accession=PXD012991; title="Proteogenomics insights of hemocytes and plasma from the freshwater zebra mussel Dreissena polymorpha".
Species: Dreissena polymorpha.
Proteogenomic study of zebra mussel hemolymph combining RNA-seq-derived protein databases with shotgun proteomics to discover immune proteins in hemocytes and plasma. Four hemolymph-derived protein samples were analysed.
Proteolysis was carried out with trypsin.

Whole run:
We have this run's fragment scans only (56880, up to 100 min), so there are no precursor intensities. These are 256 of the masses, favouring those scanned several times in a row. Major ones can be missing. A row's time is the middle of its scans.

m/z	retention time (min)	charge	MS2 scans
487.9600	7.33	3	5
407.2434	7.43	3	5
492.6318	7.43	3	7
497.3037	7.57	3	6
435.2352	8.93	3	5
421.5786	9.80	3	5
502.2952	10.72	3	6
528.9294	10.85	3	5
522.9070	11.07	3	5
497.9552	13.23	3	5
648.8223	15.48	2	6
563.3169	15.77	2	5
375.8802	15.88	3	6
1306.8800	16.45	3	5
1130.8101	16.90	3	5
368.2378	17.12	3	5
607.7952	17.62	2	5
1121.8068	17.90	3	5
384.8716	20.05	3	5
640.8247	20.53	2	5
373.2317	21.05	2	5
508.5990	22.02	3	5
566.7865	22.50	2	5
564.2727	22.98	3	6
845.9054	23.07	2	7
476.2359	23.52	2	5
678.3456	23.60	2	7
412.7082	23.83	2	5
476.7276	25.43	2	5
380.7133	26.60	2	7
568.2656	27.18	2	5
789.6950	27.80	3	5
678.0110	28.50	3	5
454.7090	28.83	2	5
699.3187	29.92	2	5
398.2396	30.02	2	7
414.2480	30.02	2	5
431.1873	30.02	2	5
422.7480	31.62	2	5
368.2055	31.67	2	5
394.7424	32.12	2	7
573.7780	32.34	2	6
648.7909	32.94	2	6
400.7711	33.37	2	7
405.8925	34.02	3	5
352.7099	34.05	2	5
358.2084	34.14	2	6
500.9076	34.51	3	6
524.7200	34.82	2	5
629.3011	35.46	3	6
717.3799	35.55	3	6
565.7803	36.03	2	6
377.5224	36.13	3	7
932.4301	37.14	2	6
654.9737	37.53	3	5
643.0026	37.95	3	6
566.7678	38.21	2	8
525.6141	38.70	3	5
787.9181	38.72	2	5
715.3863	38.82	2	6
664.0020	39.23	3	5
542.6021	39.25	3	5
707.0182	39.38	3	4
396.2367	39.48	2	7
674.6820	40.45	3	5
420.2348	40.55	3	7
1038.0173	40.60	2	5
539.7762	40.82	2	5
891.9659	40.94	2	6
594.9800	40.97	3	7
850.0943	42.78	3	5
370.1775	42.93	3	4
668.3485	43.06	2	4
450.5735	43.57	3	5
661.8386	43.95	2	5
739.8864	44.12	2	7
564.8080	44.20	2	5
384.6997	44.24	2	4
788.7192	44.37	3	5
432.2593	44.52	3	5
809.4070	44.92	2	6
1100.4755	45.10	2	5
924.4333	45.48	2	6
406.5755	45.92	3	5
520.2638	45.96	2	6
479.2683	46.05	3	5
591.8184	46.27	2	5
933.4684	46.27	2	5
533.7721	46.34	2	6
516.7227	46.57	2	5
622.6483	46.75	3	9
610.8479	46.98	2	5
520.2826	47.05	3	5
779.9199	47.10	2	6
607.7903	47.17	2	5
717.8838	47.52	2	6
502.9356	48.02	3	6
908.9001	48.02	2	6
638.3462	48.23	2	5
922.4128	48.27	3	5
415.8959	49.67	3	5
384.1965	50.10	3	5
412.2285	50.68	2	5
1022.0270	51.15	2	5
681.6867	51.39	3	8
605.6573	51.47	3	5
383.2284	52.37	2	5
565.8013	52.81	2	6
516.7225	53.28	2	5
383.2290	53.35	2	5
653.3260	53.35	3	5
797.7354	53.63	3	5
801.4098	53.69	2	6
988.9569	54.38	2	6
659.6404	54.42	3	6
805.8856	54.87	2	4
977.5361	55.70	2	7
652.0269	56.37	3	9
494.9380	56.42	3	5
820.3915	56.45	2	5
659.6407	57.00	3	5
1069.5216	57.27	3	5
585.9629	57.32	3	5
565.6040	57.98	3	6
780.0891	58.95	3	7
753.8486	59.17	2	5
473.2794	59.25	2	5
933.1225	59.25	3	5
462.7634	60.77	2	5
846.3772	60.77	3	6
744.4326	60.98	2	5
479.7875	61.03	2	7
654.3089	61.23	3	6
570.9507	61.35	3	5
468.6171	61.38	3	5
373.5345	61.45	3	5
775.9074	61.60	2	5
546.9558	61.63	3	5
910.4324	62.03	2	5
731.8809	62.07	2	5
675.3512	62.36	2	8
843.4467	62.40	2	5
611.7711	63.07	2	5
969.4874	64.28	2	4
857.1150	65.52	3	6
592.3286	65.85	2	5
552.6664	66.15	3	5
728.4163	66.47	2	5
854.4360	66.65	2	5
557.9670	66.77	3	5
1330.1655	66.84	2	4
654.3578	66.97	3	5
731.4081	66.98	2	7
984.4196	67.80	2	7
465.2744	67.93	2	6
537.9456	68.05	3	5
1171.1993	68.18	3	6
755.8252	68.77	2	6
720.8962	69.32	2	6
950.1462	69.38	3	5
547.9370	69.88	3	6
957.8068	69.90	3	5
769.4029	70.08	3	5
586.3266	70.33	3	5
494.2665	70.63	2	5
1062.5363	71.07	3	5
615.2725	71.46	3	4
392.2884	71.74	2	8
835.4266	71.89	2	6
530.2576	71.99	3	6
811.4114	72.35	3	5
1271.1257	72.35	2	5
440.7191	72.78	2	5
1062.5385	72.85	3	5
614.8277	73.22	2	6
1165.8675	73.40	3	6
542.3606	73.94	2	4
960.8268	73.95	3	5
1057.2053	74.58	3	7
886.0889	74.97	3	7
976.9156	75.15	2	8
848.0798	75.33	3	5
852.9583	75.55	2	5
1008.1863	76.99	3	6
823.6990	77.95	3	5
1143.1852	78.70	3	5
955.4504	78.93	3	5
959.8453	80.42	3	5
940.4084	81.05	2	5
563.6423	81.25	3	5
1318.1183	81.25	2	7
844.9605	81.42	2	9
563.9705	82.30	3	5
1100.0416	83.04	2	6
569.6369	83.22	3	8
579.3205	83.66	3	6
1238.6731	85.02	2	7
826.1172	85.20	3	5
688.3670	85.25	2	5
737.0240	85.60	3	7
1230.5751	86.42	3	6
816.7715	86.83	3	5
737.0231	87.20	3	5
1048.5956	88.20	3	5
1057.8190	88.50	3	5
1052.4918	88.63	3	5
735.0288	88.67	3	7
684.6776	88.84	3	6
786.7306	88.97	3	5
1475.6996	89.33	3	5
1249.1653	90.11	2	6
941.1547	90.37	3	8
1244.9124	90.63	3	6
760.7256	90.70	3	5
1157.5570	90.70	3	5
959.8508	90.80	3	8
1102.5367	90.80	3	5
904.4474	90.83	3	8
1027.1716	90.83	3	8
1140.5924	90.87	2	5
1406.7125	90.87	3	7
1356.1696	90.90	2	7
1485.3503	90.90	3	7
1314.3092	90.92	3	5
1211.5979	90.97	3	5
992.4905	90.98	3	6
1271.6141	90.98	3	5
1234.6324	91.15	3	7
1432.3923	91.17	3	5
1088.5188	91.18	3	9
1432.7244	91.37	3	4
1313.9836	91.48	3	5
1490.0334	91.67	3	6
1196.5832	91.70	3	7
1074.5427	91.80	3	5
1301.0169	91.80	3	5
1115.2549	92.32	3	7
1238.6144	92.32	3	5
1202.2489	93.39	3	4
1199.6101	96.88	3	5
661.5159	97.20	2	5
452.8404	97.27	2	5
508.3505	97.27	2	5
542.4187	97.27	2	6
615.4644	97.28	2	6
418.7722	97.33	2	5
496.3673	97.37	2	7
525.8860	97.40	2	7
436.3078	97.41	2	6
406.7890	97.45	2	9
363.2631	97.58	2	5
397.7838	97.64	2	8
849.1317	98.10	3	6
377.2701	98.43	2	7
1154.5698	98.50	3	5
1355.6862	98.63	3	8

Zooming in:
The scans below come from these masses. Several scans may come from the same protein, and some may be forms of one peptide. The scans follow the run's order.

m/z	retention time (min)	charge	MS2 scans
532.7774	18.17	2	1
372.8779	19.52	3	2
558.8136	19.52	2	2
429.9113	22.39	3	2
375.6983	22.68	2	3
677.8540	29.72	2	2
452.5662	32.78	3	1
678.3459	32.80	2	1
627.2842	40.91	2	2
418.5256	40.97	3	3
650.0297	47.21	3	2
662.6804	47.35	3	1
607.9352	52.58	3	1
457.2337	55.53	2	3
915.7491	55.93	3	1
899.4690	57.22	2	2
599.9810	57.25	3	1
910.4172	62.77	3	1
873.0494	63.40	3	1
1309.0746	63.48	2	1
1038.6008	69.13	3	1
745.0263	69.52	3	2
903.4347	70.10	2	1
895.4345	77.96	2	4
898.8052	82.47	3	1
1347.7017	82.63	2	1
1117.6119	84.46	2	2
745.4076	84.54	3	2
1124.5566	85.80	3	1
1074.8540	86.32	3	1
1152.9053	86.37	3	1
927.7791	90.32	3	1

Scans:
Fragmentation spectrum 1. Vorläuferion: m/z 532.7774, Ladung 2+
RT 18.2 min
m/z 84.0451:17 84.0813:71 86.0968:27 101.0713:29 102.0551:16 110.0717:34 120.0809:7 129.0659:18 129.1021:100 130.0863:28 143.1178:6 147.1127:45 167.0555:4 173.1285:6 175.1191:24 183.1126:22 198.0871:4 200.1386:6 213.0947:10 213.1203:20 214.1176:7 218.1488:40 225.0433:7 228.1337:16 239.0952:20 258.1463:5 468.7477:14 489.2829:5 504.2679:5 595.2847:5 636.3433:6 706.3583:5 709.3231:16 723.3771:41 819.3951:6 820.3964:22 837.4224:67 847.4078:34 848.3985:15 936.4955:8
Peptide: GAVNSFRDAK 99%
Source protein: Alpha-2-macroglobulin (DPMN_107739, A0A9D4K7I7)
Fragment ions: 84.0813: Imm-K-NH3 | 101.0713: a2 | 120.0809: Imm-F | 129.0659: b2 | 129.1021: y1-H2O | 130.0863: y1-NH3 | 147.1127: y1 | 200.1386: a3 | 214.1176: int. VN | 218.1488: y2 | 228.1337: b3 | 468.7477: y8++ | 489.2829: y4 | 504.2679: y9++ | 636.3433: y5 | 706.3583: y6-NH3 | 723.3771: y6 | 820.3964: y7-NH3 | 837.4224: y7 | 847.4078: b8 | 936.4955: y8

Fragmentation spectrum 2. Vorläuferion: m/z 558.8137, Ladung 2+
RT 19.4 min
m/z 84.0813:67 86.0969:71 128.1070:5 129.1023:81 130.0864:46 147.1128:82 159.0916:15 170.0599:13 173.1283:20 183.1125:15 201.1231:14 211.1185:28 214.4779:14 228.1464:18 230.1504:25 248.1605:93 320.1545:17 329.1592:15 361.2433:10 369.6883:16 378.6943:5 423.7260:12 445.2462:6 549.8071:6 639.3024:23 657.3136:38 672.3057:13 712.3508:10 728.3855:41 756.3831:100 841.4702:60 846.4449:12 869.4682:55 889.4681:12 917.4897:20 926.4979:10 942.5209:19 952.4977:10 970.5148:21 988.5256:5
Peptide: ARPC[Carbamidomethyl]ATVITK 99%
Source protein: Alpha-2-macroglobulin (DPMN_107739, A0A9D4K7I7)
Fragment ions: 84.0813: Imm-K-NH3 | 86.0969: Imm-L/I | 129.1023: y1-H2O | 130.0864: y1-NH3 | 147.1128: y1 | 173.1283: int. TV-CO | 183.1125: int. TV-H2O | 201.1231: int. TV | 211.1185: b2-NH3 | 228.1464: b2 | 230.1504: y2-H2O | 248.1605: y2 | 320.1545: b6-H2O++ | 329.1592: b6++ | 361.2433: y3 | 369.6883: b7-H2O++ | 378.6943: b7++ | 445.2462: y8++ | 549.8071: precursor-H2O++ | 639.3024: b6-H2O | 657.3136: b6 | 728.3855: a7 | 756.3831: b7 | 841.4702: a8 | 869.4682: b8 | 942.5209: a9 | 952.4977: b9-H2O | 970.5148: b9

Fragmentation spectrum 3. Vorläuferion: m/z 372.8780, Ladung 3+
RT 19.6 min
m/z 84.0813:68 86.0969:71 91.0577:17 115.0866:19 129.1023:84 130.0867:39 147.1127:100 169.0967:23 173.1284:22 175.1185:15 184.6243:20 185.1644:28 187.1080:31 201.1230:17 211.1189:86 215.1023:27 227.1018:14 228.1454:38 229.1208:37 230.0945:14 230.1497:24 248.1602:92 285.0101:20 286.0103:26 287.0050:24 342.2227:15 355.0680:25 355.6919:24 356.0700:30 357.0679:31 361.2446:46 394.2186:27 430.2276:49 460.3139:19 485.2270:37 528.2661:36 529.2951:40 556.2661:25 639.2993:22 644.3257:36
Same neutral mass as scan 2, at another charge and at about the same time. Recurring here: that scan's b2, y1, y2 and y3.
Peptide: ARPC[Carbamidomethyl]ATVITK 99%
Source protein: Alpha-2-macroglobulin (DPMN_107739, A0A9D4K7I7)
Fragment ions: 84.0813: Imm-K-NH3 | 86.0969: Imm-L/I | 129.1023: y1-H2O | 130.0867: y1-NH3 | 147.1127: y1 | 173.1284: int. TV-CO | 201.1230: int. TV | 211.1189: b2-NH3 | 228.1454: b2 | 230.1497: y2-H2O | 248.1602: y2 | 361.2446: y3 | 460.3139: y4 | 485.2270: b4 | 556.2661: b5 | 639.2993: b6-H2O

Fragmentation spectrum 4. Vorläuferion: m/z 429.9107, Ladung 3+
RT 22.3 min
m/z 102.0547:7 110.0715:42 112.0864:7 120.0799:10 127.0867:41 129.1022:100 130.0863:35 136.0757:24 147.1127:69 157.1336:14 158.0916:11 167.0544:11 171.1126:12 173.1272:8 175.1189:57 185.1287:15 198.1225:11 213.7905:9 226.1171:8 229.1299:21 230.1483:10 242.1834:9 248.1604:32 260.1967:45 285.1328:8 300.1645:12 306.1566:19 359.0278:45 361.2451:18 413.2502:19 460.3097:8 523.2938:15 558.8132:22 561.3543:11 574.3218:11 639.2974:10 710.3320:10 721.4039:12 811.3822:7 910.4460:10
Against scan 2, this peptide measures about 171.10 Da heavier. Recurring here: scan 2's y1, y2 and y3.
Peptide: K[Carbamyl]ARPC[Carbamidomethyl]ATVITK 60% / [Carbamyl]-KARPC[Carbamidomethyl]ATVITK 30%
Localization is not certain.
Source protein: Alpha-2-macroglobulin (DPMN_107739, A0A9D4K7I7)
Fragment ions, assuming the first: 112.0864: Imm-R-NH3 | 129.1022: y1-H2O | 130.0863: y1-NH3 | 147.1127: y1 | 226.1171: b2-NH3 | 230.1483: y2-H2O | 248.1604: y2 | 361.2451: y3 | 460.3097: y4 | 523.2938: y9++ | 558.8132: y10++ | 561.3543: y5 | 639.2974: b5-NH3 | 811.3822: b7-NH3

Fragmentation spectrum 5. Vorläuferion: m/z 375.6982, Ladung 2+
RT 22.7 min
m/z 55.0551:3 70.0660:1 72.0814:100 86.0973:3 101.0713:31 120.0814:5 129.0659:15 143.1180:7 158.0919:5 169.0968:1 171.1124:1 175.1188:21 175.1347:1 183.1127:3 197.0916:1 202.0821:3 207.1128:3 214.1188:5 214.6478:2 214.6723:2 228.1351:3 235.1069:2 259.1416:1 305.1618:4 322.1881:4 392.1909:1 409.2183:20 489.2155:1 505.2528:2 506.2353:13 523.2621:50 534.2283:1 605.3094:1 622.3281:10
Against scan 1, this peptide measures about 314.16 Da lighter. Shared peaks include scan 1's b2 and b3. Shifted by that mass: scan 1's y4 to 175.1188 (y1 here), y5 to 322.1881 (y2 here), y6 to 409.2183 (y3 here), y7 to 523.2621 (y4 here), y8 to 622.3281 (y5 here).
Peptide: GAVNSFR 99%
Source protein: Alpha-2-macroglobulin (DPMN_107739, A0A9D4K7I7)
Fragment ions: 72.0814: Imm-V | 101.0713: a2 | 120.0814: Imm-F | 129.0659: b2 | 143.1180: int. AV-CO | 158.0919: y1-NH3 | 171.1124: int. AV | 175.1188: y1 | 202.0821: int. NS | 207.1128: int. SF-CO | 214.1188: int. VN | 228.1351: b3 | 235.1069: int. SF | 305.1618: y2-NH3 | 322.1881: y2 | 392.1909: y3-NH3 | 409.2183: y3 | 505.2528: y4-H2O | 506.2353: y4-NH3 | 523.2621: y4 | 605.3094: y5-NH3 | 622.3281: y5

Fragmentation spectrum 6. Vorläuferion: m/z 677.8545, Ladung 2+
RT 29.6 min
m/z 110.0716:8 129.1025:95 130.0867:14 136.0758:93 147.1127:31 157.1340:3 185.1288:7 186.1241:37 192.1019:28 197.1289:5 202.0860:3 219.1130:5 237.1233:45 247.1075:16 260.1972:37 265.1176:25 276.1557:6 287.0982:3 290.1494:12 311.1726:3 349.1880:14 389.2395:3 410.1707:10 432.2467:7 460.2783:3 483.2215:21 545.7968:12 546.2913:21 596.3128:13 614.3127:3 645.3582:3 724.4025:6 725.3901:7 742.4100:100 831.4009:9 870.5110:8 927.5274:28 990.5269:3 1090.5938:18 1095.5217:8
Peptide: YTYGKPVNGDLK 99%
Source protein: Alpha-2-macroglobulin (DPMN_107739, A0A9D4K7I7)
Fragment ions: 129.1025: y1-H2O | 130.0867: y1-NH3 | 136.0758: Imm-Y | 147.1127: y1 | 186.1241: int. GK | 197.1289: int. PV | 237.1233: a2 | 247.1075: b2-H2O | 260.1972: y2 | 265.1176: b2 | 287.0982: int. NGD | 311.1726: int. PVN | 349.1880: int. YGK | 410.1707: b3-H2O | 432.2467: y4 | 483.2215: int. PVNGD | 545.7968: y10++ | 546.2913: y5 | 596.3128: y11++ | 645.3582: y6 | 724.4025: y7-H2O | 725.3901: y7-NH3 | 742.4100: y7 | 870.5110: y8 | 927.5274: y9 | 1090.5938: y10 | 1095.5217: b10

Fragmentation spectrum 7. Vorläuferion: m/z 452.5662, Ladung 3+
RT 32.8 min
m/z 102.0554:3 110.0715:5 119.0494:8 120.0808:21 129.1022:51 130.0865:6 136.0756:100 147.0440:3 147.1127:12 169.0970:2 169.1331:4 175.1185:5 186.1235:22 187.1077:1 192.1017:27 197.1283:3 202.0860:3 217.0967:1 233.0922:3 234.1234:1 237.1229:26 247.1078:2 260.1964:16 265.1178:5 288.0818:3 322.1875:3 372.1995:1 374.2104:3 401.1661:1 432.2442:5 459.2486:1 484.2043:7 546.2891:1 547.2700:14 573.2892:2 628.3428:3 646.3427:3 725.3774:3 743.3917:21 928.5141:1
Against scan 6, this peptide measures about 0.98 Da heavier. The peaks in common include that scan's b2, y1, y2 and y4. Moved by the same mass, divided by the ion's charge: scan 6's y5 to 547.2700, y6 to 646.3427, y7 to 743.3917, y9 to 928.5141, y10++ to 546.2891.
Peptide: YTYGKPVN[Deamidated]GDLK 99%
Source protein: Alpha-2-macroglobulin (DPMN_107739, A0A9D4K7I7)
Fragment ions: 129.1022: y1-H2O | 130.0865: y1-NH3 | 136.0756: Imm-Y | 147.1127: y1 | 169.1331: int. PV-CO | 186.1235: int. GK | 197.1283: int. PV | 237.1229: a2 | 247.1078: b2-H2O | 260.1964: y2 | 265.1178: b2 | 288.0818: int. N[Deamidated]GD | 372.1995: y7++ | 401.1661: int. N[Deamidated]GDL | 432.2442: y4 | 484.2043: int. PVN[Deamidated]GD | 546.2891: y10++ | 547.2700: y5 | 646.3427: y6 | 725.3774: y7-H2O | 743.3917: y7 | 928.5141: y9

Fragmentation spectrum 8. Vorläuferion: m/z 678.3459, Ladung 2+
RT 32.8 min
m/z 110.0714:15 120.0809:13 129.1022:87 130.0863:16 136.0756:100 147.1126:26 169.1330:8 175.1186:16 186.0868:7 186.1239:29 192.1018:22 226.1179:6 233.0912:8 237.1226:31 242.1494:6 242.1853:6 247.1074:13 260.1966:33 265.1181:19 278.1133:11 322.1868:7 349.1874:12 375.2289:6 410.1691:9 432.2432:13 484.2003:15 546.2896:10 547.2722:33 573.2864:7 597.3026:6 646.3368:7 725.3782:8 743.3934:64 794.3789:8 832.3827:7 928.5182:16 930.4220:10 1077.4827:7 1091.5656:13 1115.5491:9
The same neutral mass as scan 7, at another charge and at about the same time. Shared peaks include that scan's b2, y1, y2, y4, y5, y6, y7 and y10++.
Peptide: YTYGKPVN[Deamidated]GDLK 99%
Source protein: Alpha-2-macroglobulin (DPMN_107739, A0A9D4K7I7)
Fragment ions: 129.1022: y1-H2O | 130.0863: y1-NH3 | 136.0756: Imm-Y | 147.1126: y1 | 186.1239: int. GK | 237.1226: a2 | 242.1853: y2-H2O | 247.1074: b2-H2O | 260.1966: y2 | 265.1181: b2 | 349.1874: int. YGK | 410.1691: b3-H2O | 432.2432: y4 | 484.2003: int. PVN[Deamidated]GD | 546.2896: y10++ | 547.2722: y5 | 646.3368: y6 | 725.3782: y7-H2O | 743.3934: y7 | 1091.5656: y10

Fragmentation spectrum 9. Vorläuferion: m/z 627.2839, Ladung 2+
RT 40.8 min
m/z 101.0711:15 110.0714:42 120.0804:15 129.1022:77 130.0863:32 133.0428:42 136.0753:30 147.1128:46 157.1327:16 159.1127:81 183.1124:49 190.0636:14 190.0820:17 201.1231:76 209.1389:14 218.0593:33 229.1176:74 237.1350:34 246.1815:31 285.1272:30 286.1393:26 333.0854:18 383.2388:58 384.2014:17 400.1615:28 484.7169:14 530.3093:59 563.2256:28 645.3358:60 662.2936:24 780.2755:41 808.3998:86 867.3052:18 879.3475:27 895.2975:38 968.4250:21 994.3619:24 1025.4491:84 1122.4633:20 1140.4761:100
Peptide: IDGC[Carbamidomethyl]YDFHVK 99%
Source protein: Alpha-2-macroglobulin (DPMN_107739, A0A9D4K7I7)
Fragment ions: 110.0714: Imm-H | 120.0804: Imm-F | 129.1022: y1-H2O | 130.0863: y1-NH3 | 133.0428: Imm-C(cam) | 136.0753: Imm-Y | 147.1128: y1 | 190.0636: int. GC[Carbamidomethyl]-CO | 201.1231: a2 | 209.1389: int. HV-CO | 218.0593: int. GC[Carbamidomethyl] | 229.1176: b2 | 237.1350: int. HV | 246.1815: y2 | 286.1393: b3 | 333.0854: int. DGC[Carbamidomethyl] | 383.2388: y3 | 384.2014: int. FHV | 400.1615: int. DFH | 484.7169: y7++ | 530.3093: y4 | 563.2256: int. YDFH | 645.3358: y5 | 808.3998: y6 | 968.4250: y7 | 1025.4491: y8 | 1122.4633: y9-H2O | 1140.4761: y9

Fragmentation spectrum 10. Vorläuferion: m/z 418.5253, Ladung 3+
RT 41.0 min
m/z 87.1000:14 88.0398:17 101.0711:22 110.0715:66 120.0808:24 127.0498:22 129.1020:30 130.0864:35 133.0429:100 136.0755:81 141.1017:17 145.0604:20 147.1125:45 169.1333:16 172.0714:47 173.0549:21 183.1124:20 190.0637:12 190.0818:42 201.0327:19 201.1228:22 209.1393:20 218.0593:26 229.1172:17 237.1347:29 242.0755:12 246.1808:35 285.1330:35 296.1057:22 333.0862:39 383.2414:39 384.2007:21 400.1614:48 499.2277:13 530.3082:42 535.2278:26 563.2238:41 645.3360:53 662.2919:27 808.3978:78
The same neutral mass as scan 9, in a different charge state and at about the same time. The peaks in common include that scan's b2, y1, y2, y3, y4, y5 and y6.
Peptide: IDGC[Carbamidomethyl]YDFHVK 99%
Source protein: Alpha-2-macroglobulin (DPMN_107739, A0A9D4K7I7)
Fragment ions: 88.0398: Imm-D | 110.0715: Imm-H | 120.0808: Imm-F | 129.1020: y1-H2O | 130.0864: y1-NH3 | 133.0429: Imm-C(cam) | 136.0755: Imm-Y | 145.0604: int. DG-CO | 147.1125: y1 | 173.0549: int. DG | 190.0637: int. GC[Carbamidomethyl]-CO | 201.1228: a2 | 209.1393: int. HV-CO | 218.0593: int. GC[Carbamidomethyl] | 229.1172: b2 | 237.1347: int. HV | 246.1808: y2 | 285.1330: int. FH | 333.0862: int. DGC[Carbamidomethyl] | 383.2414: y3 | 384.2007: int. FHV | 400.1614: int. DFH | 499.2277: int. DFHV | 530.3082: y4 | 563.2238: int. YDFH | 645.3360: y5 | 808.3978: y6

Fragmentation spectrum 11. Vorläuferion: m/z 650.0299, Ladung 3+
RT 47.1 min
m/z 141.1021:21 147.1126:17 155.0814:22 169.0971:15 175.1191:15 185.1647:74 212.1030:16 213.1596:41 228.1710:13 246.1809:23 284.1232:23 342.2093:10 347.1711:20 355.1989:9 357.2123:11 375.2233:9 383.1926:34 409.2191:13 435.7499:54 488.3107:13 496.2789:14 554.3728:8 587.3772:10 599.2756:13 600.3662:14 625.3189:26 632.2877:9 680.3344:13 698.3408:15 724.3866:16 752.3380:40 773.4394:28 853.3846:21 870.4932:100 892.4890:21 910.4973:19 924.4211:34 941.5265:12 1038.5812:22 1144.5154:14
Peptide: VIVKNPDGSPAPGEVIEVK 99%
Source protein: Alpha-2-macroglobulin (DPMN_107739, A0A9D4K7I7)
Fragment ions: 141.1021: int. PA-CO | 147.1126: y1 | 155.0814: int. PG | 169.0971: int. PA | 185.1647: a2 | 212.1030: int. NP | 213.1596: b2 | 228.1710: y2-H2O | 246.1809: y2 | 284.1232: int. PGE | 357.2123: y3-H2O | 375.2233: y3 | 383.1926: int. PGEV | 435.7499: y8++ | 488.3107: y4 | 496.2789: int. PGEVI | 587.3772: y5 | 625.3189: int. PGEVIE | 773.4394: y7 | 870.4932: y8 | 892.4890: b9-H2O | 910.4973: b9 | 941.5265: y9 | 1038.5812: y10

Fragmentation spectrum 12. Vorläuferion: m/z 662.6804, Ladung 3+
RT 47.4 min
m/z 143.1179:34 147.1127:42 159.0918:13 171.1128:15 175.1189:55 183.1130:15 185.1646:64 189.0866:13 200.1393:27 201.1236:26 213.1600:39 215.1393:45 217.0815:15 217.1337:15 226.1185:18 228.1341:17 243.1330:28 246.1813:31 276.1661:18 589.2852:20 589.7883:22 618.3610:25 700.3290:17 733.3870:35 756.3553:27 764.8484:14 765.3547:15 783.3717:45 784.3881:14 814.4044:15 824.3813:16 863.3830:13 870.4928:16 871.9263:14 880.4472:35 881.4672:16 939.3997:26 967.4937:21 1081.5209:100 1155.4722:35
Peptide: VIVKNPDGSPAPGEVIEVK with a calcium ion in place of two protons (+37.947 Da); the site is not settled 40%
Source protein: Alpha-2-macroglobulin (DPMN_107739, A0A9D4K7I7), if the peptide is right
Fragment ions: 147.1127: y1 | 185.1646: a2 | 213.1600: b2 | 226.1185: int. APG | 246.1813: y2 | 700.3290: b14++ | 764.8484: y15-H2O++ | 765.3547: y15-H2O++ 13C | 870.4928: y8

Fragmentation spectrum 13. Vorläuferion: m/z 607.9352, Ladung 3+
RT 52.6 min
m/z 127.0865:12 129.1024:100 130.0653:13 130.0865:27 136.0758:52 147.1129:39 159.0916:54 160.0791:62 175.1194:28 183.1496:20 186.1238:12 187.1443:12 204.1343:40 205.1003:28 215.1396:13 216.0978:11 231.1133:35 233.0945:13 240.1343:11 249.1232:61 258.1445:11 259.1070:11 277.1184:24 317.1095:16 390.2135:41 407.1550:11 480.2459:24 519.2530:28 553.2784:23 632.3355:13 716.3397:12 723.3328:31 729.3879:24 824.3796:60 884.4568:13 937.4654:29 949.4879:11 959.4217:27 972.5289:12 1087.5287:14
Peptide: MTSNDWKNEYYWGK 99%
Source protein: Alpha-2-macroglobulin (DPMN_107739, A0A9D4K7I7)
Fragment ions: 129.1024: y1-H2O | 130.0865: y1-NH3 | 136.0758: Imm-Y | 147.1129: y1 | 159.0916: Imm-W | 186.1238: y2-H2O | 204.1343: y2 | 205.1003: a2 | 233.0945: b2 | 317.1095: int. SND | 390.2135: y3 | 407.1550: int. NEY | 553.2784: y4 | 716.3397: y5 | 959.4217: y7 | 1087.5287: y8

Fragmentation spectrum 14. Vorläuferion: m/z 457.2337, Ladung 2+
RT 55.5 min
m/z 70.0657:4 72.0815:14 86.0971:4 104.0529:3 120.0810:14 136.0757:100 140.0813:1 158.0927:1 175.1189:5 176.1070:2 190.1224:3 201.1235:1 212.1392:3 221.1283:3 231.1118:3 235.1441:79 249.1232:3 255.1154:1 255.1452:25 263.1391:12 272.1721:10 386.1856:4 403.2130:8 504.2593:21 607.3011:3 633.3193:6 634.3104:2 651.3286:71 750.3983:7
Peptide: YVFTMPR 99%
Source protein: Alpha-2-macroglobulin (DPMN_107739, A0A9D4K7I7)
Fragment ions: 70.0657: Imm-P | 72.0815: Imm-V | 104.0529: Imm-M | 120.0810: Imm-F | 136.0757: Imm-Y | 158.0927: y1-NH3 | 175.1189: y1 | 221.1283: int. FT-CO | 231.1118: int. FT-H2O | 235.1441: a2 | 249.1232: int. FT | 255.1452: y2-NH3 | 263.1391: b2 | 272.1721: y2 | 386.1856: y3-NH3 | 403.2130: y3 | 504.2593: y4 | 633.3193: y5-H2O | 651.3286: y5 | 750.3983: y6

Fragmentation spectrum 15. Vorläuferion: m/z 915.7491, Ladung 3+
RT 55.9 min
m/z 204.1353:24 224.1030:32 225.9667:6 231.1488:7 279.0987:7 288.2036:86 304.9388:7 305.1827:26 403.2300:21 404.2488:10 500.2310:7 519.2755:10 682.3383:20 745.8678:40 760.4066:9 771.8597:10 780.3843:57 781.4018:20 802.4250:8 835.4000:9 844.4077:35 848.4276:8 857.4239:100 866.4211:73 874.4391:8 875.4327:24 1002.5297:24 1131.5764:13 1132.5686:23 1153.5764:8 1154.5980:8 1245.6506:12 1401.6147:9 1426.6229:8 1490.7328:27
Peptide: KFFNEAEESKDDDM[Oxidation]YVVYDVTGK 90%
Source protein: Alpha-2-macroglobulin (DPMN_107739, A0A9D4K7I7)
Fragment ions: 204.1353: y2 | 305.1827: y3 | 404.2488: y4 | 519.2755: y5 | 682.3383: y6 | 781.4018: y7 | 866.4211: b7

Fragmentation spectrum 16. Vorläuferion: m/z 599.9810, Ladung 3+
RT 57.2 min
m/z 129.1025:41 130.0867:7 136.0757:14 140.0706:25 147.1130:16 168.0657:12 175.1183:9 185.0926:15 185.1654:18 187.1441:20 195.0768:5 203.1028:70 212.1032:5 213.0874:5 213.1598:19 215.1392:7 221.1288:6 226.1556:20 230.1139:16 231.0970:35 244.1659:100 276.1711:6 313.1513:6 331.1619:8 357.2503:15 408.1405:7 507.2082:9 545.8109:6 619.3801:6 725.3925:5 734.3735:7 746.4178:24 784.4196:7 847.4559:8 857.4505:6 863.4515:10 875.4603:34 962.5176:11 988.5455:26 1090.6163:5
Peptide: TETQTFKVDEYVLPK 99%
Source protein: Alpha-2-macroglobulin (DPMN_107739, A0A9D4K7I7)
Fragment ions: 129.1025: y1-H2O | 130.0867: y1-NH3 | 136.0757: Imm-Y | 147.1130: y1 | 185.1654: int. VL-CO | 203.1028: a2 | 212.1032: int. TQ-H2O | 213.0874: b2-H2O | 213.1598: int. VL | 226.1556: y2-H2O | 230.1139: int. TQ | 231.0970: b2 | 244.1659: y2 | 276.1711: int. FK | 313.1513: int. TQT-H2O | 331.1619: int. TQT | 357.2503: y3 | 408.1405: int. DEY | 507.2082: int. VDEY | 545.8109: y9++ | 619.3801: y5 | 725.3925: y12-NH3++ | 784.4196: y13++ | 863.4515: y7 | 962.5176: y8 | 1090.6163: y9

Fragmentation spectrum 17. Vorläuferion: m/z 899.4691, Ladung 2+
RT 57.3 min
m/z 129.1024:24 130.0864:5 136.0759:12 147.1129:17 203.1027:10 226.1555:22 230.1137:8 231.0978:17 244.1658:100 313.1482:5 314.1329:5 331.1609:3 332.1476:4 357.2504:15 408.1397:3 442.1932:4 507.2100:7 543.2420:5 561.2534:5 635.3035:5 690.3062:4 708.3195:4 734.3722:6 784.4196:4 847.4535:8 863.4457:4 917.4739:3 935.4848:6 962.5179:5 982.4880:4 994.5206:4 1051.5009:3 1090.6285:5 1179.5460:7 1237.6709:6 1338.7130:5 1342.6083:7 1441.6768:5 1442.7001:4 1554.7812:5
The same neutral mass as scan 16, in a different charge state and at about the same time. The peaks in common include scan 16's b2, y1, y2, y3, y7, y8, y9 and y13++.
Peptide: TETQTFKVDEYVLPK 99%
Source protein: Alpha-2-macroglobulin (DPMN_107739, A0A9D4K7I7)
Fragment ions: 129.1024: y1-H2O | 130.0864: y1-NH3 | 136.0759: Imm-Y | 147.1129: y1 | 203.1027: a2 | 226.1555: y2-H2O | 230.1137: int. TQ | 231.0978: b2 | 244.1658: y2 | 313.1482: int. TQT-H2O | 314.1329: b3-H2O | 331.1609: int. TQT | 332.1476: b3 | 357.2504: y3 | 408.1397: int. DEY | 442.1932: b4-H2O | 507.2100: int. VDEY | 543.2420: b5-H2O | 561.2534: b5 | 690.3062: b6-H2O | 708.3195: b6 | 784.4196: y13++ | 863.4457: y7 | 917.4739: b8-H2O | 935.4848: b8 | 962.5179: y8 | 1090.6285: y9 | 1179.5460: b10 | 1237.6709: y10 | 1338.7130: y11 | 1342.6083: b11 | 1441.6768: b12 | 1554.7812: b13

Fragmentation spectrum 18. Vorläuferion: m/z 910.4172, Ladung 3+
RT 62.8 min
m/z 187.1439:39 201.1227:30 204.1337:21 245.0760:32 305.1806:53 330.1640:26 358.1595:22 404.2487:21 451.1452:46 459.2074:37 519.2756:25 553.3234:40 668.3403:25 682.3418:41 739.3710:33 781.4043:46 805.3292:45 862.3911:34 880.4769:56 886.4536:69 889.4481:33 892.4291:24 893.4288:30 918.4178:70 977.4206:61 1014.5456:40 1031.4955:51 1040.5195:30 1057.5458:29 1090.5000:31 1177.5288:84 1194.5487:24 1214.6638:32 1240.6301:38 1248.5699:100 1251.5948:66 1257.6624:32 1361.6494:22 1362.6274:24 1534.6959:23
Compared with scan 15, the neutral mass is about 16.00 Da lighter. The peaks in common include that scan's y2, y3, y4, y5, y6 and y7.
Peptide: KFFNEAEESKDDDMYVVYDVTGK 90%
Source protein: Alpha-2-macroglobulin (DPMN_107739, A0A9D4K7I7)
Fragment ions: 204.1337: y2 | 305.1806: y3 | 404.2487: y4 | 519.2756: y5 | 682.3418: y6 | 781.4043: y7 | 880.4769: y8
Another precursor seems to contribute: TIDEIASIDENDESLR (2+), giving 330.1640: b3 | 459.2074: b4 | 862.3911: y7 | 977.4206: y8 | 1090.5000: y9 | 1177.5288: y10 | 1248.5699: y11 | 1361.6494: y12

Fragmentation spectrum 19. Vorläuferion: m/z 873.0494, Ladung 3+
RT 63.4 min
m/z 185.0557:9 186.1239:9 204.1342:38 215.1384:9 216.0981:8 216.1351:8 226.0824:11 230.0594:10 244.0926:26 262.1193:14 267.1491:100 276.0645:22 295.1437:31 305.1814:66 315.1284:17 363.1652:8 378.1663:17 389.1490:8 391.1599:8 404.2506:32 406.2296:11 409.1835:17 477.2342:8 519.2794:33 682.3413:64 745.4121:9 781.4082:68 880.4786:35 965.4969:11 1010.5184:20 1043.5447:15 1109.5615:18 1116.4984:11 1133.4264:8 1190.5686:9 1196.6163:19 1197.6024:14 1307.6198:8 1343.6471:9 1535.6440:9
Against scan 15, the neutral mass is about 128.10 Da lighter. Shared peaks include scan 15's y2, y3, y4, y5, y6 and y7.
Peptide: FFNEAEESKDDDM[Oxidation]YVVYDVTGK 99%
Source protein: Alpha-2-macroglobulin (DPMN_107739, A0A9D4K7I7)
Fragment ions: 186.1239: y2-H2O | 204.1342: y2 | 216.0981: int. NE-CO | 216.1351: int. SK | 226.0824: int. NE-H2O | 244.0926: int. NE | 262.1193: int. FN | 267.1491: a2 | 295.1437: b2 | 305.1814: y3 | 315.1284: int. NEA | 378.1663: int. VYD | 391.1599: int. FNE | 404.2506: y4 | 409.1835: b3 | 477.2342: int. VVYD | 519.2794: y5 | 682.3413: y6 | 781.4082: y7 | 880.4786: y8 | 1043.5447: y9 | 1190.5686: y10 | 1535.6440: y13

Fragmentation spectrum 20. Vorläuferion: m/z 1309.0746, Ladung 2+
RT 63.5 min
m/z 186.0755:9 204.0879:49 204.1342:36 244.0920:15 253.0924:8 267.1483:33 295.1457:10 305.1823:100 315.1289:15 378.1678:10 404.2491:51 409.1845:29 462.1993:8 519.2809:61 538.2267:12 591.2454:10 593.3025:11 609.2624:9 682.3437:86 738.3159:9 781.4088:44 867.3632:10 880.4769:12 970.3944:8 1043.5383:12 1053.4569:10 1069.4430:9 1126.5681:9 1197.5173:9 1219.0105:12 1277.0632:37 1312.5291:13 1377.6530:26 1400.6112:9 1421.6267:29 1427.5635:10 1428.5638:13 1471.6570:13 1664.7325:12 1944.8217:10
The same neutral mass as scan 19, at another charge and at about the same time. Recurring here: scan 19's y2, y3, y4, y5, y6, y7, y8 and y9.
Peptide: FFNEAEESKDDDM[Oxidation]YVVYDVTGK 99%
Source protein: Alpha-2-macroglobulin (DPMN_107739, A0A9D4K7I7)
Fragment ions: 204.1342: y2 | 244.0920: int. NE | 267.1483: a2 | 295.1457: b2 | 305.1823: y3 | 315.1289: int. NEA | 378.1678: int. VYD | 404.2491: y4 | 409.1845: b3 | 462.1993: int. FNEA | 519.2809: y5 | 538.2267: b4 | 591.2454: b5-H2O | 609.2624: b5 | 682.3437: y6 | 738.3159: b6 | 781.4088: y7 | 867.3632: b7 | 880.4769: y8 | 1043.5383: y9 | 1197.5173: b10 | 1277.0632: precursor-CH4SO++ | 1312.5291: b11 | 1427.5635: b12 | 1428.5638: b12 13C | 1471.6570: y13-CH4SO

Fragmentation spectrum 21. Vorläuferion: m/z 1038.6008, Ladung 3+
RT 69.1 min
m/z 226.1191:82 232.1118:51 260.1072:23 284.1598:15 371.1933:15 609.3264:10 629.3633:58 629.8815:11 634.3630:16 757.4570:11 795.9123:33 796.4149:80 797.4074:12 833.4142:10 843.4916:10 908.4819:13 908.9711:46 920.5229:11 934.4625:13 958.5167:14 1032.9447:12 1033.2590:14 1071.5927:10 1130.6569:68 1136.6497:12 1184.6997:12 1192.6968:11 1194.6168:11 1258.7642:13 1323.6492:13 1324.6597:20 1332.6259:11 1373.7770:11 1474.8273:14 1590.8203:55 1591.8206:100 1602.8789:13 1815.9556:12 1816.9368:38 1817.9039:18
Peptide: TTVSVNKIDLITLIQTDKPIYKPGQTVK 90%
Source protein: Alpha-2-macroglobulin (DPMN_107739, A0A9D4K7I7)
Fragment ions: 284.1598: b3-H2O | 371.1933: b4-H2O | 629.3633: y6 | 629.8815: y11++ | 634.3630: b12-H2O++ | 757.4570: y7 | 843.4916: b8 | 920.5229: y8 | 958.5167: b9 | 1071.5927: b10 | 1130.6569: y10 | 1184.6997: b11 | 1192.6968: y21++ | 1258.7642: y11 | 1373.7770: y12 | 1474.8273: y13 | 1602.8789: y14

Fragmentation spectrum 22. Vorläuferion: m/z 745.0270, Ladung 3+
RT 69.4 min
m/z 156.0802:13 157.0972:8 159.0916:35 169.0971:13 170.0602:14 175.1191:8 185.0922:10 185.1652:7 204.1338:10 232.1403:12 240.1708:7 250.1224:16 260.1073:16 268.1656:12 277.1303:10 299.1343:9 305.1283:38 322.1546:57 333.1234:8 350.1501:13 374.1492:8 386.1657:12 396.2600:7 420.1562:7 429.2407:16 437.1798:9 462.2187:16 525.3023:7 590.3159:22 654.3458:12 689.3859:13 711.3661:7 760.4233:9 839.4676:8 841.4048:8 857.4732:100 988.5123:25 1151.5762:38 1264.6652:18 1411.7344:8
Peptide: WYSPSNSFIYMPAVKEEGK 99%
Source protein: Alpha-2-macroglobulin (DPMN_107739, A0A9D4K7I7)
Fragment ions: 157.0972: int. SP-CO | 159.0916: Imm-W | 169.0971: int. PA | 185.0922: int. SP | 204.1338: y2 | 268.1656: int. PAV | 299.1343: int. PSN | 322.1546: a2 | 350.1501: b2 | 386.1657: int. SPSN | 396.2600: int. PAVK | 429.2407: y8++ | 437.1798: b3 | 462.2187: y4 | 525.3023: int. PAVKE | 590.3159: y5 | 654.3458: int. PAVKEE | 689.3859: y6 | 760.4233: y7 | 839.4676: y8-H2O | 841.4048: y15-H2O++ | 857.4732: y8 | 988.5123: y9 | 1151.5762: y10 | 1264.6652: y11 | 1411.7344: y12

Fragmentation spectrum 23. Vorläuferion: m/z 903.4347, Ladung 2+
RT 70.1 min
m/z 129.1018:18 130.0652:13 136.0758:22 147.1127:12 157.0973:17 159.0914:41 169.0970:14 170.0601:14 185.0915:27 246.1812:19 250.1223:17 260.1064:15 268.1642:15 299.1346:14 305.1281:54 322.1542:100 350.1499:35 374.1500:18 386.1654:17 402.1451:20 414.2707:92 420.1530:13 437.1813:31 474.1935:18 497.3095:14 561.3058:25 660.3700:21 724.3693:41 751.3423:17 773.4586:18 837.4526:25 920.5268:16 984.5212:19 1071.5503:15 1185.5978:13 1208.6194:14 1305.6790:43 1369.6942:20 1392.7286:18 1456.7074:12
Compared with scan 22, this peptide measures about 427.20 Da lighter. Shared peaks include scan 22's b2 and b3. Shifted by that mass: that scan's y9 to 561.3058 (y5 here), y10 to 724.3693 (y6 here), y11 to 837.4526 (y7 here), y12 to 984.5212 (y8 here).
Peptide: WYSPSNSFIYM[Oxidation]PAVK 99%
Source protein: Alpha-2-macroglobulin (DPMN_107739, A0A9D4K7I7)
Fragment ions: 129.1018: y1-H2O | 136.0758: Imm-Y | 147.1127: y1 | 157.0973: int. SP-CO | 159.0914: Imm-W | 169.0970: int. PA | 185.0915: int. SP | 246.1812: y2 | 268.1642: int. PAV | 299.1346: int. PSN | 322.1542: a2 | 350.1499: b2 | 386.1654: int. SPSN | 414.2707: y4 | 437.1813: b3 | 497.3095: y5-CH4SO | 561.3058: y5 | 660.3700: y6-CH4SO | 724.3693: y6 | 773.4586: y7-CH4SO | 837.4526: y7 | 920.5268: y8-CH4SO | 984.5212: y8 | 1071.5503: y9 | 1185.5978: y10 | 1305.6790: y12-CH4SO | 1456.7074: y13

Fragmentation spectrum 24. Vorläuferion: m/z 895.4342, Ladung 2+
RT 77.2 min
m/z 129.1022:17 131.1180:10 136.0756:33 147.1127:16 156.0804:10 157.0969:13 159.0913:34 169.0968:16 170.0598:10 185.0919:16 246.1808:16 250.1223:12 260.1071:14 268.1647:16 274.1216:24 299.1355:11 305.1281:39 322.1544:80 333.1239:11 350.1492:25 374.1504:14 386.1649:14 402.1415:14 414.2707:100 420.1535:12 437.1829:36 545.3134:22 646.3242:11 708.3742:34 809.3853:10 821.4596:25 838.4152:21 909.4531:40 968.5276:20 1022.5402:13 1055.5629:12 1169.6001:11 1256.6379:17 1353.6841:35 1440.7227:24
Against scan 23, the neutral mass is about 16.00 Da lighter. Recurring here: that scan's b2, b3, y1, y2 and y4. Shifted by that mass: that scan's y5 to 545.3134, y6 to 708.3742, y7 to 821.4596, y8 to 968.5276, y9 to 1055.5629.
Peptide: WYSPSNSFIYMPAVK 99%
Source protein: Alpha-2-macroglobulin (DPMN_107739, A0A9D4K7I7)
Fragment ions: 129.1022: y1-H2O | 136.0756: Imm-Y | 147.1127: y1 | 157.0969: int. SP-CO | 159.0913: Imm-W | 169.0968: int. PA | 185.0919: int. SP | 246.1808: y2 | 268.1647: int. PAV | 299.1355: int. PSN | 322.1544: a2 | 350.1492: b2 | 386.1649: int. SPSN | 414.2707: y4 | 437.1829: b3 | 545.3134: y5 | 646.3242: int. PSNSFI | 708.3742: y6 | 821.4596: y7 | 968.5276: y8 | 1055.5629: y9 | 1169.6001: y10 | 1256.6379: y11 | 1353.6841: y12 | 1440.7227: y13

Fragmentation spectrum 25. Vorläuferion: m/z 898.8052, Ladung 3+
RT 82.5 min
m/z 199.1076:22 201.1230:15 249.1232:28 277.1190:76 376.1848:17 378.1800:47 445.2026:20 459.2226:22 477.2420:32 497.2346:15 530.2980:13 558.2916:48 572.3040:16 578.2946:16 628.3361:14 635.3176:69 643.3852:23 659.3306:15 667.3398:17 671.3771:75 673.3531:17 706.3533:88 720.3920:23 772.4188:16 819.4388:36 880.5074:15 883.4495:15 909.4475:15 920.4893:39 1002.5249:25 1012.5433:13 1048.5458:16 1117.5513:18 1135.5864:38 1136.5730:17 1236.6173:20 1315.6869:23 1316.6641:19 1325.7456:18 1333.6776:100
Peptide: FEVTITPPSYLLPTSQTIAGTVC[Carbamidomethyl]AK 99%
Source protein: Alpha-2-macroglobulin (DPMN_107739, A0A9D4K7I7)
Fragment ions: 199.1076: int. TP | 201.1230: y2-NH3 | 249.1232: a2 | 277.1190: b2 | 376.1848: b3 | 378.1800: y3 | 459.2226: b4-H2O | 477.2420: b4 | 558.2916: int. PPSYL | 572.3040: b5-H2O | 578.2946: y5 | 635.3176: y6 | 667.3398: y13++ | 671.3771: int. PPSYLL | 673.3531: b6-H2O | 706.3533: y7 | 819.4388: y8 | 920.4893: y9 | 1002.5249: y19++ | 1048.5458: y10 | 1117.5513: b10-H2O | 1236.6173: y12 | 1315.6869: y13-H2O | 1316.6641: y13-NH3 | 1333.6776: y13

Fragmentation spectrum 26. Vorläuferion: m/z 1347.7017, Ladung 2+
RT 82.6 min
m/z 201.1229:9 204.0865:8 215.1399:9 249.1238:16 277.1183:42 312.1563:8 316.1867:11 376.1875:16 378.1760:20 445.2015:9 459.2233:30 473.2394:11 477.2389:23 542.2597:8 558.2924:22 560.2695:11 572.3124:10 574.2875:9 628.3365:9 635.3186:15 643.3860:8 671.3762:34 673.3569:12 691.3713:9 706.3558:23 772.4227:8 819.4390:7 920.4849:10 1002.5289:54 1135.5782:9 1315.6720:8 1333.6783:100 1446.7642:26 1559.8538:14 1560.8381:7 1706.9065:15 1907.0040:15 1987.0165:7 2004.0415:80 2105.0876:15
Same neutral mass as scan 25, in a different charge state and at about the same time. Recurring here: scan 25's b4, y3, y6, y7, y8, y9, y13 and y19++.
Peptide: FEVTITPPSYLLPTSQTIAGTVC[Carbamidomethyl]AK 99%
Source protein: Alpha-2-macroglobulin (DPMN_107739, A0A9D4K7I7)
Fragment ions: 201.1229: y2-NH3 | 215.1399: int. TI | 249.1238: a2 | 277.1183: b2 | 316.1867: int. TIT | 376.1875: b3 | 378.1760: y3 | 459.2233: b4-H2O | 477.2389: b4 | 558.2924: int. PPSYL | 572.3124: b5-H2O | 635.3186: y6 | 671.3762: int. PPSYLL | 673.3569: b6-H2O | 691.3713: b6 | 706.3558: y7 | 819.4390: y8 | 920.4849: y9 | 1002.5289: y19++ | 1135.5782: b10 | 1315.6720: y13-H2O | 1333.6783: y13 | 1446.7642: y14 | 1559.8538: b14 | 1907.0040: y18 | 1987.0165: y19-NH3 | 2004.0415: y19 | 2105.0876: y20

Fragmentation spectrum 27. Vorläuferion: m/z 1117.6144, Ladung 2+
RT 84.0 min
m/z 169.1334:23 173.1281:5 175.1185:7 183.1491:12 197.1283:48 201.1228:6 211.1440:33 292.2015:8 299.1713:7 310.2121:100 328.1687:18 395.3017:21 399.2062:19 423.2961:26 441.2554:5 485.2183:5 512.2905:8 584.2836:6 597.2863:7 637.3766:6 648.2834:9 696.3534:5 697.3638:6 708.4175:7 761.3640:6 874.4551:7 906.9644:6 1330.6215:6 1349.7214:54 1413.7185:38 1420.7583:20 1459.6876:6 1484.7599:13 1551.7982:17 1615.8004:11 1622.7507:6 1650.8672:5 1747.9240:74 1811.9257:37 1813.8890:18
Peptide: IPVLPVMAPNSQLLLYYM[Oxidation]R 90%
Source protein: Alpha-2-macroglobulin (DPMN_107739, A0A9D4K7I7)
Fragment ions: 169.1334: int. PV-CO | 175.1185: y1 | 183.1491: a2 | 197.1283: int. PV | 211.1440: b2 | 292.2015: b3-H2O | 310.2121: b3 | 328.1687: int. PVM | 395.3017: a4 | 399.2062: int. PVMA | 423.2961: b4 | 441.2554: int. LPVM | 485.2183: y3 | 584.2836: y4-CH4SO | 637.3766: int. PVLPVM | 648.2834: y4 | 697.3638: y5-CH4SO | 761.3640: y5 | 874.4551: y6 | 1349.7214: y11-CH4SO | 1413.7185: y11 | 1420.7583: y12-CH4SO | 1484.7599: y12 | 1551.7982: y13-CH4SO | 1615.8004: y13 | 1650.8672: y14-CH4SO | 1747.9240: y15-CH4SO | 1811.9257: y15

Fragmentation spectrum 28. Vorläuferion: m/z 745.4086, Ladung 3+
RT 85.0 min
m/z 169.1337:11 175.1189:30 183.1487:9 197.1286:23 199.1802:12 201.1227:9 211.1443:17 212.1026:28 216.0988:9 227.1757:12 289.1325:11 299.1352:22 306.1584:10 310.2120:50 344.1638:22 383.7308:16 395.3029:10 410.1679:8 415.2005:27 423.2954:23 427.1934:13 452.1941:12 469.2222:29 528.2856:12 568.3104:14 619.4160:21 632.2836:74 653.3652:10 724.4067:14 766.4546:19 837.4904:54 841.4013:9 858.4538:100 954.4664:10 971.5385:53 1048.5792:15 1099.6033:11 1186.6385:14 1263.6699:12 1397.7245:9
Same neutral mass as scan 27, in a different charge state. A modification may sit on another residue here, which would move the fragments between the two sites. Shared peaks include that scan's b2, b3, b4 and y1.
Peptide: IPVLPVM[Oxidation]APNSQLLLYYMR 98%
Source protein: Alpha-2-macroglobulin (DPMN_107739, A0A9D4K7I7)
Fragment ions: 169.1337: int. PV-CO | 175.1189: y1 | 183.1487: a2 | 197.1286: int. PV | 199.1802: int. LL-CO | 211.1443: b2 | 212.1026: int. PN | 216.0988: int. SQ | 227.1757: int. LL | 289.1325: y2-NH3 | 299.1352: int. PNS | 306.1584: y2 | 310.2120: b3 | 344.1638: int. PVM[Oxidation] | 395.3029: a4 | 415.2005: int. PVM[Oxidation]A | 423.2954: b4 | 427.1934: int. PNSQ | 452.1941: y3-NH3 | 469.2222: y3 | 619.4160: b6 | 632.2836: y4 | 653.3652: int. PVLPVM[Oxidation] | 766.4546: b7 | 837.4904: b8 | 858.4538: y6 | 971.5385: y7 | 1048.5792: b10 | 1099.6033: y8 | 1186.6385: y9 | 1263.6699: b12 | 1397.7245: y11

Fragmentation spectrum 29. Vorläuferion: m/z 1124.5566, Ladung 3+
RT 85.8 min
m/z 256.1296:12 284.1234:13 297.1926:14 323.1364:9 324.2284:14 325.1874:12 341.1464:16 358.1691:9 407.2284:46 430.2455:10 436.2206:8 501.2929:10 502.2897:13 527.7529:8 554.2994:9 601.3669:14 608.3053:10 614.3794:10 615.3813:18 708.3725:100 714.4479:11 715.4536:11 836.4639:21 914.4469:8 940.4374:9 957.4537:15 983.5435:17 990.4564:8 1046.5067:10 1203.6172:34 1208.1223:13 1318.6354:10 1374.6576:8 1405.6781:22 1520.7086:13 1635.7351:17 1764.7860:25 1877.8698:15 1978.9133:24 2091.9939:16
Peptide: [Carbamyl]-KEGPGLSMNPLLLTLEDDSDGYFKPGFPYK 85%
Source protein: Alpha-2-macroglobulin (DPMN_107739, A0A9D4K7I7)
Fragment ions: 284.1234: b2-NH3 | 324.2284: int. PLL | 325.1874: int. NPL | 341.1464: b3-NH3 | 358.1691: b3 | 407.2284: y3 | 430.2455: int. FKPG | 527.7529: b10++ | 554.2994: y4 | 608.3053: b6-NH3 | 708.3725: y6 | 836.4639: y7 | 940.4374: b9-NH3 | 957.4537: b9 | 983.5435: y8 | 1046.5067: y18++ | 1203.6172: y10 | 1208.1223: y21++ | 1318.6354: y11 | 1405.6781: y12 | 1520.7086: y13 | 1635.7351: y14 | 1764.7860: y15 | 1877.8698: y16 | 1978.9133: y17 | 2091.9939: y18

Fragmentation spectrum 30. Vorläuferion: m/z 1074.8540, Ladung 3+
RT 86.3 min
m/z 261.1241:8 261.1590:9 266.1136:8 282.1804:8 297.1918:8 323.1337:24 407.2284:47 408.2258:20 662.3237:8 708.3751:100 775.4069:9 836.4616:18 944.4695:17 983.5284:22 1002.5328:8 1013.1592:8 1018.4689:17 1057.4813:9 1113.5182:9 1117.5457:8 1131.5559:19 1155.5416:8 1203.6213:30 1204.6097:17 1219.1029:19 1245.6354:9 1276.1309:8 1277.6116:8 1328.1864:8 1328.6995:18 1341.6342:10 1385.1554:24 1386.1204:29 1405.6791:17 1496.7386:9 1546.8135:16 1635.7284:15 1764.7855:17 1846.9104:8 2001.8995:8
Peptide: no peptide assigned

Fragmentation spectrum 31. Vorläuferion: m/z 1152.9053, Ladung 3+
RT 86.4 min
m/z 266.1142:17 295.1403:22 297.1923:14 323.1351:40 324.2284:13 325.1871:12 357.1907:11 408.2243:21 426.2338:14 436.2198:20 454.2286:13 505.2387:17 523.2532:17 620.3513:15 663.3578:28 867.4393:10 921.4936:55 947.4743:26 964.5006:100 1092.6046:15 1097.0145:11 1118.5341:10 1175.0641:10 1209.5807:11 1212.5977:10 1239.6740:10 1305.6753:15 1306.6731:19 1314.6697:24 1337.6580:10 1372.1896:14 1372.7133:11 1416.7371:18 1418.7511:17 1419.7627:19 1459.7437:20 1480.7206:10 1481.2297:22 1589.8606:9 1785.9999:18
Peptide: EGPGLSMNPLLLTLEDDSDGYFKPGFPYK[Carbamyl]GR 40%
Source protein: Alpha-2-macroglobulin (DPMN_107739, A0A9D4K7I7), if the peptide is right
Fragment ions: 266.1142: b3-H2O | 323.1351: b4-H2O | 324.2284: int. PLL | 325.1871: int. NPL | 426.2338: a5 | 436.2198: b5-H2O | 454.2286: b5 | 523.2532: b6-H2O | 663.3578: y5 | 867.4393: y7 | 947.4743: y8-NH3 | 964.5006: y8 | 1092.6046: y9 | 1239.6740: y10 | 1305.6753: b13-H2O | 1306.6731: b13-NH3 | 1418.7511: b14-H2O | 1419.7627: b14-NH3 | 1459.7437: y12

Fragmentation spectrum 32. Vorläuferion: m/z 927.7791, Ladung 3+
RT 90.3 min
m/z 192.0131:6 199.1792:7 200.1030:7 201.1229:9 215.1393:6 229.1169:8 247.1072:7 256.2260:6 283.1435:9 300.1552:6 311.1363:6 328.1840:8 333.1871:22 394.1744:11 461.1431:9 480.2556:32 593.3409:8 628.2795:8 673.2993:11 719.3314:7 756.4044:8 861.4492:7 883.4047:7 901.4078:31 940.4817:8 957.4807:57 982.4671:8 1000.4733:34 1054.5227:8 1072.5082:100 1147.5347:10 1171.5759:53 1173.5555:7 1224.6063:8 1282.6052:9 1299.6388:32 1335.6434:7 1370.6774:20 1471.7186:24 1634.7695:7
Peptide: C[Carbamidomethyl]GQDLVLDVFYTAQVDSNYIFSAR 99%
Source protein: Alpha-2-macroglobulin (DPMN_107739, A0A9D4K7I7)
Fragment ions: 200.1030: int. AQ | 201.1229: int. DL-CO | 229.1169: int. DL | 328.1840: int. DLV | 333.1871: y3 | 461.1431: b4 | 480.2556: y4 | 593.3409: y5 | 673.2993: b6 | 756.4044: y6 | 883.4047: b8-H2O | 901.4078: b8 | 957.4807: y8 | 982.4671: b9-H2O | 1000.4733: b9 | 1072.5082: y9 | 1147.5347: b10 | 1171.5759: y10 | 1282.6052: y11-NH3 | 1299.6388: y11 | 1370.6774: y12 | 1471.7186: y13 | 1634.7695: y14

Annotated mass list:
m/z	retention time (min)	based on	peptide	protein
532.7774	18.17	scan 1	GAVNSFRDAK	Alpha-2-macroglobulin (A0A9D4K7I7)
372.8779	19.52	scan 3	ARPC[Carbamidomethyl]ATVITK	Alpha-2-macroglobulin (A0A9D4K7I7)
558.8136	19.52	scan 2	ARPC[Carbamidomethyl]ATVITK	Alpha-2-macroglobulin (A0A9D4K7I7)
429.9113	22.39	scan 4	K[Carbamyl]ARPC[Carbamidomethyl]ATVITK (site uncertain)	Alpha-2-macroglobulin (A0A9D4K7I7)
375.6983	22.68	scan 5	GAVNSFR	Alpha-2-macroglobulin (A0A9D4K7I7)
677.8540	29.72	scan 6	YTYGKPVNGDLK	Alpha-2-macroglobulin (A0A9D4K7I7)
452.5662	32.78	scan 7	YTYGKPVN[Deamidated]GDLK	Alpha-2-macroglobulin (A0A9D4K7I7)
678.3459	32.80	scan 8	YTYGKPVN[Deamidated]GDLK	Alpha-2-macroglobulin (A0A9D4K7I7)
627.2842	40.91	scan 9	IDGC[Carbamidomethyl]YDFHVK	Alpha-2-macroglobulin (A0A9D4K7I7)
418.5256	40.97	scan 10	IDGC[Carbamidomethyl]YDFHVK	Alpha-2-macroglobulin (A0A9D4K7I7)
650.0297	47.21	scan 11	VIVKNPDGSPAPGEVIEVK	Alpha-2-macroglobulin (A0A9D4K7I7)
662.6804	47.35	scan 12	VIVKNPDGSPAPGEVIEVK with a calcium ion in place of two protons (+37.947 Da); the site is not settled (only a guess)	Alpha-2-macroglobulin (A0A9D4K7I7), if the peptide is right
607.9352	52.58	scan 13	MTSNDWKNEYYWGK	Alpha-2-macroglobulin (A0A9D4K7I7)
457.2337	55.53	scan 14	YVFTMPR	Alpha-2-macroglobulin (A0A9D4K7I7)
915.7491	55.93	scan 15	KFFNEAEESKDDDM[Oxidation]YVVYDVTGK	Alpha-2-macroglobulin (A0A9D4K7I7)
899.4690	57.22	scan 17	TETQTFKVDEYVLPK	Alpha-2-macroglobulin (A0A9D4K7I7)
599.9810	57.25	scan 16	TETQTFKVDEYVLPK	Alpha-2-macroglobulin (A0A9D4K7I7)
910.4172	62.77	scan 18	KFFNEAEESKDDDMYVVYDVTGK	Alpha-2-macroglobulin (A0A9D4K7I7)
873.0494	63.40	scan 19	FFNEAEESKDDDM[Oxidation]YVVYDVTGK	Alpha-2-macroglobulin (A0A9D4K7I7)
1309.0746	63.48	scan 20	FFNEAEESKDDDM[Oxidation]YVVYDVTGK	Alpha-2-macroglobulin (A0A9D4K7I7)
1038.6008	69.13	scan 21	TTVSVNKIDLITLIQTDKPIYKPGQTVK	Alpha-2-macroglobulin (A0A9D4K7I7)
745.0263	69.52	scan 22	WYSPSNSFIYMPAVKEEGK	Alpha-2-macroglobulin (A0A9D4K7I7)
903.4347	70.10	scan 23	WYSPSNSFIYM[Oxidation]PAVK	Alpha-2-macroglobulin (A0A9D4K7I7)
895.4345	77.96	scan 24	WYSPSNSFIYMPAVK	Alpha-2-macroglobulin (A0A9D4K7I7)
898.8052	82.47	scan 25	FEVTITPPSYLLPTSQTIAGTVC[Carbamidomethyl]AK	Alpha-2-macroglobulin (A0A9D4K7I7)
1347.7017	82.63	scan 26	FEVTITPPSYLLPTSQTIAGTVC[Carbamidomethyl]AK	Alpha-2-macroglobulin (A0A9D4K7I7)
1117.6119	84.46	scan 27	IPVLPVMAPNSQLLLYYM[Oxidation]R	Alpha-2-macroglobulin (A0A9D4K7I7)
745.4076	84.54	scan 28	IPVLPVM[Oxidation]APNSQLLLYYMR	Alpha-2-macroglobulin (A0A9D4K7I7)
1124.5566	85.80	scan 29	[Carbamyl]-KEGPGLSMNPLLLTLEDDSDGYFKPGFPYK	Alpha-2-macroglobulin (A0A9D4K7I7)
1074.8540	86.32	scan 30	unknown	-
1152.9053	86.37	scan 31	EGPGLSMNPLLLTLEDDSDGYFKPGFPYK[Carbamyl]GR (only a guess)	Alpha-2-macroglobulin (A0A9D4K7I7), if the peptide is right
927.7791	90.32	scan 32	C[Carbamidomethyl]GQDLVLDVFYTAQVDSNYIFSAR	Alpha-2-macroglobulin (A0A9D4K7I7)

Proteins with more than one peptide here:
- Scans 1, 2, 3, 4, 5, 6, 7, 8, 9, 10, 11, 13, 14, 15, 16, 17, 18, 19, 20, 21, 22, 23, 24, 25, 26, 27, 28, 29 and 32: 19 peptides of Alpha-2-macroglobulin (DPMN_107739, A0A9D4K7I7). These scans cover residues 26-32, 137-164, 232-283, 306-326, 362-391, 394-426, 486-528, 662-680 and 778-810 of its 1786 residues. Scans 12 and 31 may belong here too.